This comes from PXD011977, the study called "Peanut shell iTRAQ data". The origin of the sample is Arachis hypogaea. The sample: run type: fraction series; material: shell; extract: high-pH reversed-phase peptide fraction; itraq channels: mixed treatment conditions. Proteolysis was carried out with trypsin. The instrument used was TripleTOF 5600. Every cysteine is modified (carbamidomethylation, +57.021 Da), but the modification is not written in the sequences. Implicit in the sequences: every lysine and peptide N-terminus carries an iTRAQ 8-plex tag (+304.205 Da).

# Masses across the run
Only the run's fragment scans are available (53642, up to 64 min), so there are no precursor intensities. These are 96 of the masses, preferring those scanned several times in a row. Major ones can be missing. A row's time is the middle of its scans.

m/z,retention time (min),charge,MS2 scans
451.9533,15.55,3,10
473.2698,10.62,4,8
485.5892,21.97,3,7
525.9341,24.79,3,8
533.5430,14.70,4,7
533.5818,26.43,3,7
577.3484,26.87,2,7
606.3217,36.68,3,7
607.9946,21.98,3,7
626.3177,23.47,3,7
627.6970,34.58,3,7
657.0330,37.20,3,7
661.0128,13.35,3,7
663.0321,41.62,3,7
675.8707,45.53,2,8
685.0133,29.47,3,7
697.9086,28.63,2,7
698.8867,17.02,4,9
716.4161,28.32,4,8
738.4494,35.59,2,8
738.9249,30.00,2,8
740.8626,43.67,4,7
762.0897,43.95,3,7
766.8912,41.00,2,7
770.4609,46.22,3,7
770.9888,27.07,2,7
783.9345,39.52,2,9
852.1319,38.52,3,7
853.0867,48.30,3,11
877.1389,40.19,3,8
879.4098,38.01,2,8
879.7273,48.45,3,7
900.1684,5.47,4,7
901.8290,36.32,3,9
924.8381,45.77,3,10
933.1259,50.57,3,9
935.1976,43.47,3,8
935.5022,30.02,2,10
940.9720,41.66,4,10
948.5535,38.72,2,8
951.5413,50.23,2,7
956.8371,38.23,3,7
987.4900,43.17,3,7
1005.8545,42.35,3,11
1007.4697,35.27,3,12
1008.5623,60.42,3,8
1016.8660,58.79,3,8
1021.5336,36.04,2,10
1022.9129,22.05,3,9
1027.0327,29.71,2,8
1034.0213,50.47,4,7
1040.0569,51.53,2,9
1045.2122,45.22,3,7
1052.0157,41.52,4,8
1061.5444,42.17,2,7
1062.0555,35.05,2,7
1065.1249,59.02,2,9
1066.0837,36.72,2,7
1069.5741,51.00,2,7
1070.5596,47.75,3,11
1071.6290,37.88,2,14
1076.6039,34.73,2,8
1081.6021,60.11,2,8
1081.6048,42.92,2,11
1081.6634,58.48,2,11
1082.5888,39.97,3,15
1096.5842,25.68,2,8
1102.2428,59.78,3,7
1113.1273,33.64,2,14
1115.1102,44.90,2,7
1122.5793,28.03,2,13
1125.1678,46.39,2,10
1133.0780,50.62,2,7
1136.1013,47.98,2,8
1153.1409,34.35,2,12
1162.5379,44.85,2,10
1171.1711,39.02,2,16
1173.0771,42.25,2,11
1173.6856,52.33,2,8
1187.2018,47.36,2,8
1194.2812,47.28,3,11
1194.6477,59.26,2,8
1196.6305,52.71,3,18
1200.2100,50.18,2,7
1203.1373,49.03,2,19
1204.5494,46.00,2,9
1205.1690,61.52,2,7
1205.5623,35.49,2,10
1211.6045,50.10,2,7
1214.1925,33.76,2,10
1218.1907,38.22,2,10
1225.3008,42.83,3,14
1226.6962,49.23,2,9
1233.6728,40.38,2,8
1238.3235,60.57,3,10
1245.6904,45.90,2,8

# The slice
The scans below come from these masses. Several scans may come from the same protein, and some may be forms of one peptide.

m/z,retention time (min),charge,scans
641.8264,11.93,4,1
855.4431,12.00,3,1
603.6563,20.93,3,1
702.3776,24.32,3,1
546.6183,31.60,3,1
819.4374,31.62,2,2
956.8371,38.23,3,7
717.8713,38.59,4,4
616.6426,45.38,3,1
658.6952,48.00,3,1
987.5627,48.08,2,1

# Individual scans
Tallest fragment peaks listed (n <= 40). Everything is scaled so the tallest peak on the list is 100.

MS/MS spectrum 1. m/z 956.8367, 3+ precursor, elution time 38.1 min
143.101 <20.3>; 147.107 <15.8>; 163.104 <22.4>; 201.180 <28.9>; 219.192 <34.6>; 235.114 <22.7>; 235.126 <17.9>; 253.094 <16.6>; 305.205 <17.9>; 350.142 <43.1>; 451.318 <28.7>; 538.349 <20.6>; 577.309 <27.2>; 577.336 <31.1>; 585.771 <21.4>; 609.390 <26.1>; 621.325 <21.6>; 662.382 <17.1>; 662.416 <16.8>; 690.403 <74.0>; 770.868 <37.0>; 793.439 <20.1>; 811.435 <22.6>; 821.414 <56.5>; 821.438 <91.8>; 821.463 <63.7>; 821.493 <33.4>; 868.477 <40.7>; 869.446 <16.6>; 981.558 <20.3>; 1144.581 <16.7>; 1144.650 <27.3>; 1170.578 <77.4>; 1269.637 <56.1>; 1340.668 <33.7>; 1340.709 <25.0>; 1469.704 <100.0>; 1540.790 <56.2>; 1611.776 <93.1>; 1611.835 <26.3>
What each peak is: y1 +K at 451.318 | y2 +S at 538.349 | y3 +A at 609.390 | y5 +SD at 811.435 | y6 +G at 868.477 | y7 +L at 981.558 | b4 at 690.403 | b5 +M at 821.438 | b8 +PHD at 1170.578 | b9 +V at 1269.637 | b10 +A at 1340.709 | b12 +EA at 1540.790 | b13 +A at 1611.835 | y5-H2O at 793.439 | a4 at 662.416 | int. HD at 253.094
Rank 1: GTNLMPHDVAEAALYLGSDASK - 99%
Protein: Secoisolariciresinol dehydrogenase (Ahy_A08g040601, A0A445BZQ3)

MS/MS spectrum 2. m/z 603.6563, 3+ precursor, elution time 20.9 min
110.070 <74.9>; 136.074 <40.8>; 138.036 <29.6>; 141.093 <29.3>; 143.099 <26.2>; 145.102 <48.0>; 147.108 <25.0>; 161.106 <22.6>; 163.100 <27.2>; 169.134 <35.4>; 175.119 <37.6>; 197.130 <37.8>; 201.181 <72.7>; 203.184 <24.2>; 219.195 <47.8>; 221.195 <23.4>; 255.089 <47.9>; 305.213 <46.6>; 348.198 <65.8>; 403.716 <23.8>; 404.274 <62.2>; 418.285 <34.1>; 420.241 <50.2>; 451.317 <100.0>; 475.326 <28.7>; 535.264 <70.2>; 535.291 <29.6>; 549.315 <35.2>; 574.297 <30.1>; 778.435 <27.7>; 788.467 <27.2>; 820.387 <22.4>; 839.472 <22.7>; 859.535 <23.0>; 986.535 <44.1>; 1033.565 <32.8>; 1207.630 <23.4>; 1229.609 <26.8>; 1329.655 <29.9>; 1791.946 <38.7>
What each peak is: y1 +R at 175.119 | y4 +NFL at 549.315 | b4++ at 403.716 | b6 +LN at 1033.565 | b7++ +N at 574.297 | y8-NH3 at 986.535 | tag ion at 305.213
Rank 1: RESELNNINFLR - 90%
Protein: Nuclear matrix constituent protein 1-like protein (Ahy_Scaffold8g108475, A0A444WP11)

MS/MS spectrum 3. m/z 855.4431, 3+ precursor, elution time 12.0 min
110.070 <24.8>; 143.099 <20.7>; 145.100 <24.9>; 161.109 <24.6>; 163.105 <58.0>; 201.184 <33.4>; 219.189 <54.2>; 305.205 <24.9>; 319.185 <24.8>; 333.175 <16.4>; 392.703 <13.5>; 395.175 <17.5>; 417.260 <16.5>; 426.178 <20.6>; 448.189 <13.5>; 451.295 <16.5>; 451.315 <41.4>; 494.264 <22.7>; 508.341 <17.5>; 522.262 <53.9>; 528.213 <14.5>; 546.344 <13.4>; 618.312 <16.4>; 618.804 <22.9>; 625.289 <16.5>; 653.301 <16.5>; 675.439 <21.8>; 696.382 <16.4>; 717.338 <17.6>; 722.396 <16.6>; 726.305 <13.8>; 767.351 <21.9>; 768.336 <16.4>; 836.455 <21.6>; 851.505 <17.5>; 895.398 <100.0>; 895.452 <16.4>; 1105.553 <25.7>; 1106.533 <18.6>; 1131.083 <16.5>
What each peak is: y1 +K at 451.315 | b2 +GC at 522.262 | b3 +M at 653.301 | b4 +N at 767.351 | b5 +Q at 895.398 | b7 +PI at 1105.553 | y3-NH3 at 675.439 | a2 at 494.264 | Imm-H at 110.070
Rank 1: GCMNQPILCHQQTQIK - 90%
Protein: DUF7705 domain-containing protein (Ahy_A09g045151, A0A445BLP2)

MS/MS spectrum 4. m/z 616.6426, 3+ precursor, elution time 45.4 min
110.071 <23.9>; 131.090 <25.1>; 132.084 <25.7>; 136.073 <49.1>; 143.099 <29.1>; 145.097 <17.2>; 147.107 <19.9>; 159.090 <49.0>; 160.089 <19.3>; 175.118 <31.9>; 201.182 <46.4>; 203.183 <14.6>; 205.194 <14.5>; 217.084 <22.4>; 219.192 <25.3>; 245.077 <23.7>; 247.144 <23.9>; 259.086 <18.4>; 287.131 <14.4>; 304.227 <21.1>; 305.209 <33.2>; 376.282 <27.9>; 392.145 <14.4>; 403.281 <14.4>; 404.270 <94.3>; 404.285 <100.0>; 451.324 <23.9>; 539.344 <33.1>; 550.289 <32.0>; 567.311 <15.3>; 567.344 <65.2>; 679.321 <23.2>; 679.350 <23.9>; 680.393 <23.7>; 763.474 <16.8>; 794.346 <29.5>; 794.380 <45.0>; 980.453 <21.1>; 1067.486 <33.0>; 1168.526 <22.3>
What each peak is: y1 +R at 175.118 | y4 +FVE at 550.289 | y5 +E at 679.350 | y6 +D at 794.380 | y7 +W at 980.453 | y8 +S at 1067.486 | y9 +T at 1168.526 | b1 +V at 404.285 | b2 +Y at 567.344 | y2-NH3 at 287.131 | b4-H2O at 763.474 | a1 at 376.282 | a2 at 539.344 | int. DE-CO at 217.084 | int. DE at 245.077 | int. FV at 247.144 | int. DEF at 392.145 | Imm-Y at 136.073 | Imm-W at 159.090
Rank 1: VYITSWDEFVER - 99%
Protein: Signal recognition particle 9 kDa protein (Ahy_A02g008880, A0A445EFE7)

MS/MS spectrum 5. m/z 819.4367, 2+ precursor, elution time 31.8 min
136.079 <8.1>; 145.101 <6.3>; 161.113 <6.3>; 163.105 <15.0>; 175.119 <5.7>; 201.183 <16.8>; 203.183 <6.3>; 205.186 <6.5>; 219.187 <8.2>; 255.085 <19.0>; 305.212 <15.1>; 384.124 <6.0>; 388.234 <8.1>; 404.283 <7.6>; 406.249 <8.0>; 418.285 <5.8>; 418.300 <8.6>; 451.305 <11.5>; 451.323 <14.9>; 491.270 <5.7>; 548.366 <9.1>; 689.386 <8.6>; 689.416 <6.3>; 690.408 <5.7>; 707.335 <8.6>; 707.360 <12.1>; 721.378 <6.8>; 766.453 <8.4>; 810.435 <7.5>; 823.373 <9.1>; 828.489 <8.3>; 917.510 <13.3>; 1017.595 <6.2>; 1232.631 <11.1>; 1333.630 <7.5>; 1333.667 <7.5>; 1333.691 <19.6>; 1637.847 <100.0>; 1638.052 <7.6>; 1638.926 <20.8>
What each peak is: y1 +R at 175.119 | y7 at 689.386 | y9 +LD at 917.510 | y11 +WE at 1232.631 | b3 +TWE at 721.378 | prec-H2O++ at 810.435 | tag ion at 305.212
Rank 1: TWELDVGALSSR - 90%
Protein: DUF7705 domain-containing protein (Ahy_A09g045151, A0A445BLP2)

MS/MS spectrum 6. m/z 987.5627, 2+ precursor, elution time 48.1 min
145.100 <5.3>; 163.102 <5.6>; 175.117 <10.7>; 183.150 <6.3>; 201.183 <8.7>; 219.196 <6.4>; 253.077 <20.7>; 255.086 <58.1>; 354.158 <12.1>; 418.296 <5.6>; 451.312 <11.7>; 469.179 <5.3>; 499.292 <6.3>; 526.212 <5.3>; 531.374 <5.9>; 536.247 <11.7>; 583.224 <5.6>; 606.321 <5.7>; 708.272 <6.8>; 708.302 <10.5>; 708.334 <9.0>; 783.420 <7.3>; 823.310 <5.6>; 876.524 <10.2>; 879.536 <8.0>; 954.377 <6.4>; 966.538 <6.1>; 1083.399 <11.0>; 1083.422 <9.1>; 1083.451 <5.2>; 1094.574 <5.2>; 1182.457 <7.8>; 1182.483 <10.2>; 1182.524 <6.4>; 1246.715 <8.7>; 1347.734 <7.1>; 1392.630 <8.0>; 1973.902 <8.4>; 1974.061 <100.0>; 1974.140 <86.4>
What each peak is: y1 +R at 175.117 | y8 at 876.524 | b2 +GH at 499.292 | b7-NH3 at 966.538
Rank 1: GHQGVSLDALVGIFTR - 60%
Protein: Mce/MlaD domain-containing protein (Ahy_A07g031539, A0A445C4C4), if the peptide is right

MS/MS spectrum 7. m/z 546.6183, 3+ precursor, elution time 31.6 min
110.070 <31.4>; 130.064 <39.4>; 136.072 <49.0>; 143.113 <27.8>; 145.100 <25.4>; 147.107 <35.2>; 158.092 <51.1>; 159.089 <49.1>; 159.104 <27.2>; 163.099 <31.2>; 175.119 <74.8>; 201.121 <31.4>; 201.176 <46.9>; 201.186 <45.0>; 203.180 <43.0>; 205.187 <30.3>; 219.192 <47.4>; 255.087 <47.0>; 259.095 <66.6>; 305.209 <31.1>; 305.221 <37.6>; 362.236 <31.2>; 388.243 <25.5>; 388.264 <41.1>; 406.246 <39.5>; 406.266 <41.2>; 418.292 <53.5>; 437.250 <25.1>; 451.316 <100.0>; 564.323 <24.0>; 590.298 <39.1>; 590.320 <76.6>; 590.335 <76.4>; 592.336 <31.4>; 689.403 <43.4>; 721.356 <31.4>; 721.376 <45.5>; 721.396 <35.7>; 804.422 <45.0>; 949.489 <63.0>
What each peak is: y1 +R at 175.119 | y6 at 590.320 | y7 +V at 689.403 | y8 +D at 804.422 | b1 +T at 406.266 | b2 +W at 592.336 | b3 +E at 721.376 | b5 +LD at 949.489 | y1-NH3 at 158.092 | Imm-W at 159.089
Rank 1: TWELDVGALSSR - 99%
Protein: DUF7705 domain-containing protein (Ahy_A09g045151, A0A445BLP2)

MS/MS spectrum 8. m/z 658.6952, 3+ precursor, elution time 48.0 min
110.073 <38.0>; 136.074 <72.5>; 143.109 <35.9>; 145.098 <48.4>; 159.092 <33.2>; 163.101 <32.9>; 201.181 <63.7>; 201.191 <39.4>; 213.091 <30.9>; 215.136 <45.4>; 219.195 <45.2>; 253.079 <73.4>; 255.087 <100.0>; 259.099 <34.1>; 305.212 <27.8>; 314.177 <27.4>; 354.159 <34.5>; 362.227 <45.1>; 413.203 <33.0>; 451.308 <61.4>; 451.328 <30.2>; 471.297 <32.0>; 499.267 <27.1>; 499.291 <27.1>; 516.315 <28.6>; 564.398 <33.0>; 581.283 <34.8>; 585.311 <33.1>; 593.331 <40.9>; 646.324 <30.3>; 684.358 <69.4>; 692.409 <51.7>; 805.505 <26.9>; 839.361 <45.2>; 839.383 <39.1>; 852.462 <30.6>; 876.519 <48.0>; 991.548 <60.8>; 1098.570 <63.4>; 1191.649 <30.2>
What each peak is: y5 at 593.331 | y6 +V at 692.409 | y7 +L at 805.505 | y8 +A at 876.519 | y9 +D at 991.548 | y11 +SL at 1191.649 | b1 +G at 362.227 | b2 +H at 499.291 | b3++ +Q at 314.177 | b4 +G at 684.358 | b8 at 1098.570 | b9++ +A at 585.311 | b6-H2O at 852.462 | a2 at 471.297 | Imm-H at 110.073 | tag ion at 305.212
Rank 1: GHQGVSLDALVGIFTR - 99%
Protein: Mce/MlaD domain-containing protein (Ahy_A07g031539, A0A445C4C4)

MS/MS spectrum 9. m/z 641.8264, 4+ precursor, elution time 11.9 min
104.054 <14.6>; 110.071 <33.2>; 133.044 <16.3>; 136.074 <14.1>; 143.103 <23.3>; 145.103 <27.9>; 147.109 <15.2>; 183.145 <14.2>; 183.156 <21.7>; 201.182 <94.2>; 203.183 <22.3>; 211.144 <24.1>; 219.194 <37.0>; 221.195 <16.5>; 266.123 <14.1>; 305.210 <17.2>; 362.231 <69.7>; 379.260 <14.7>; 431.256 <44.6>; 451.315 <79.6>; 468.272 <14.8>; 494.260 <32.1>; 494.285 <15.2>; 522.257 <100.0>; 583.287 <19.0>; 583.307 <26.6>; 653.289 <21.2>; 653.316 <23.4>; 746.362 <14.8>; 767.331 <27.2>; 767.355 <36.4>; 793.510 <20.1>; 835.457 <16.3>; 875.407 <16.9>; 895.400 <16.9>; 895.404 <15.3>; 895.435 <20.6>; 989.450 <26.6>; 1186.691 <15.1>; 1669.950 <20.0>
The same neutral mass as scan 3, at another charge and at about the same time. Recurring here: scan 3's b2, b3, b4, b5 and y1.
What each peak is: y1 +K at 451.315 | y4 +TQI at 793.510 | y7 +HQQ at 1186.691 | y11 at 1669.950 | y11++ at 835.457 | b1 +G at 362.231 | b2 +C at 522.257 | b3 +M at 653.316 | b4 +N at 767.355 | b5 +Q at 895.404 | a2 at 494.260 | int. PI at 211.144 | int. HQ at 266.123 | Imm-M at 104.054 | Imm-H at 110.071 | Imm-C(cam) at 133.044
Rank 1: GCMNQPILCHQQTQIK - 99%
Protein: DUF7705 domain-containing protein (Ahy_A09g045151, A0A445BLP2)

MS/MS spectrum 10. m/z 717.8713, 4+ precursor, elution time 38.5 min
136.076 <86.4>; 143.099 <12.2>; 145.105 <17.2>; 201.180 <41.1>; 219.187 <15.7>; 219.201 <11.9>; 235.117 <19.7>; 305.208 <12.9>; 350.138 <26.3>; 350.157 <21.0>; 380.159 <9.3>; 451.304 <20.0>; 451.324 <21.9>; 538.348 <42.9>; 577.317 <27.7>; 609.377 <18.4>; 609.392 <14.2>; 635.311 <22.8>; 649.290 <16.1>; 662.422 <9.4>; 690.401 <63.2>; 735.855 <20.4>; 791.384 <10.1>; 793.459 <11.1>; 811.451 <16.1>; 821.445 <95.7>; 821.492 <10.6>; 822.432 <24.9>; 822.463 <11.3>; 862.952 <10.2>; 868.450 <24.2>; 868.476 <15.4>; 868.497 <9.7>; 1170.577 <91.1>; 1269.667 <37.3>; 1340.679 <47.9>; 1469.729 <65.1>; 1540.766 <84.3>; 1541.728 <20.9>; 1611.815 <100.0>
Same neutral mass as scan 1, at another charge and at about the same time. Shared peaks include scan 1's b8, b12, b13, y1, y2, y3, y5 and y6.
What each peak is: y1 +K at 451.324 | y2 +S at 538.348 | y3 +A at 609.392 | y5 +SD at 811.451 | y6 +G at 868.476 | b3 +GTN at 577.317 | b4 +L at 690.401 | b5 +M at 821.445 | b8 +PHD at 1170.577 | b9 +V at 1269.667 | b10 +A at 1340.679 | b11 +E at 1469.729 | b12 +A at 1540.766 | b13 +A at 1611.815 | b14++ +L at 862.952 | int. PH at 235.117 | int. PHDVAE at 649.290 | Imm-Y at 136.076
Rank 1: GTNLMPHDVAEAALYLGSDASK - 99%
Protein: Secoisolariciresinol dehydrogenase (Ahy_A08g040601, A0A445BZQ3)

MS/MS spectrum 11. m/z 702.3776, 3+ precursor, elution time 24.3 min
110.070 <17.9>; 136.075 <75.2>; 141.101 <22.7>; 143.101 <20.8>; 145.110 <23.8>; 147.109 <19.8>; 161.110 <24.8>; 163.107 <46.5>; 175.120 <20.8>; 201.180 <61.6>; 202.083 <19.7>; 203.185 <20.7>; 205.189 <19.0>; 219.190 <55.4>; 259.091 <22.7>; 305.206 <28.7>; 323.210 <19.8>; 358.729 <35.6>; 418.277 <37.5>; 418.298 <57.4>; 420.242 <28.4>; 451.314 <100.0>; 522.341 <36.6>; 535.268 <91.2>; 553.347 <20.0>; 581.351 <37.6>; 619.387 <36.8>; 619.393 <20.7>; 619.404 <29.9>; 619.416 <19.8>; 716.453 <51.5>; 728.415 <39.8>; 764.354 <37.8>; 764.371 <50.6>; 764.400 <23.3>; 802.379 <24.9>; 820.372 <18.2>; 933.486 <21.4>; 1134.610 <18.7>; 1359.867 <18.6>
What each peak is: y1 +K at 451.314 | y2 +A at 522.341 | y3 +P at 619.404 | y4 +P at 716.453 | y4++ at 358.729 | b1 +L at 418.298 | b2 +Y at 581.351 | b3 +F at 728.415 | Imm-Y at 136.075 | tag ion at 305.206
Rank 1: LYFYQDPGTPPAK - 99%
Protein: DUF7705 domain-containing protein (Ahy_A09g045151, A0A445BLP2)

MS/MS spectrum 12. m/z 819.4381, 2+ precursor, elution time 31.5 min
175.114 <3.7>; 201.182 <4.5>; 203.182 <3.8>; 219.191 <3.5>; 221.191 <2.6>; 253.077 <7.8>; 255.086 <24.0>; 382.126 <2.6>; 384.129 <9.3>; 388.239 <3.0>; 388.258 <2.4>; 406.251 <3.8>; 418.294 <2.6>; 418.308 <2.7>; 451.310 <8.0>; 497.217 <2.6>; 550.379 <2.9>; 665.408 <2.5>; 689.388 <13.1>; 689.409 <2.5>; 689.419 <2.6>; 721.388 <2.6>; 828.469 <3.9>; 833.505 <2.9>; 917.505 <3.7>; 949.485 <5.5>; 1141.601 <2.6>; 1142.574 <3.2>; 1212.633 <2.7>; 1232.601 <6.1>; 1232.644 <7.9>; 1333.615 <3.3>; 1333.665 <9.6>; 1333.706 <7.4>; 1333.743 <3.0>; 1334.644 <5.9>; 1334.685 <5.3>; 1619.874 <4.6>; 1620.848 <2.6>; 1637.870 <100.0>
Same precursor as scan 5 and at about the same time. The peaks in common include that scan's b3, y7, y9 and y11.
What each peak is: y7 at 689.388 | y9 +LD at 917.505 | y11 +WE at 1232.644 | b3 +TWE at 721.388 | b5 +LD at 949.485 | prec at 1637.870
Rank 1: TWELDVGALSSR - 90%
Protein: DUF7705 domain-containing protein (Ahy_A09g045151, A0A445BLP2)

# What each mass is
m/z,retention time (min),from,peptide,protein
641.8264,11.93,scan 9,GCMNQPILCHQQTQIK,DUF7705 domain-containing protein (A0A445BLP2)
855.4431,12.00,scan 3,GCMNQPILCHQQTQIK,DUF7705 domain-containing protein (A0A445BLP2)
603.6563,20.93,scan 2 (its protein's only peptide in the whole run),RESELNNINFLR,Nuclear matrix constituent protein 1-like protein (A0A444WP11) (rests on one peptide)
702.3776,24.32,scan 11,LYFYQDPGTPPAK,DUF7705 domain-containing protein (A0A445BLP2)
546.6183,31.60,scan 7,TWELDVGALSSR,DUF7705 domain-containing protein (A0A445BLP2)
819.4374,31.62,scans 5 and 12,TWELDVGALSSR,DUF7705 domain-containing protein (A0A445BLP2)
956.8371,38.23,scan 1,GTNLMPHDVAEAALYLGSDASK,Secoisolariciresinol dehydrogenase (A0A445BZQ3)
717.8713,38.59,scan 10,GTNLMPHDVAEAALYLGSDASK,Secoisolariciresinol dehydrogenase (A0A445BZQ3)
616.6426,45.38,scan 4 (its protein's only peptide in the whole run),VYITSWDEFVER,Signal recognition particle 9 kDa protein (A0A445EFE7) (rests on one peptide)
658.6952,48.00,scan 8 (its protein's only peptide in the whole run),GHQGVSLDALVGIFTR,Mce/MlaD domain-containing protein (A0A445C4C4) (rests on one peptide)
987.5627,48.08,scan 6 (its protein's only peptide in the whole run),GHQGVSLDALVGIFTR (uncertain),"Mce/MlaD domain-containing protein (A0A445C4C4), if the peptide is right (rests on one peptide)"

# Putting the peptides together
- Scans 3, 5, 7, 9, 11 and 12: 3 peptides of DUF7705 domain-containing protein (Ahy_A09g045151, A0A445BLP2). These scans cover residues 175-190 and 429-453 of its 499 residues.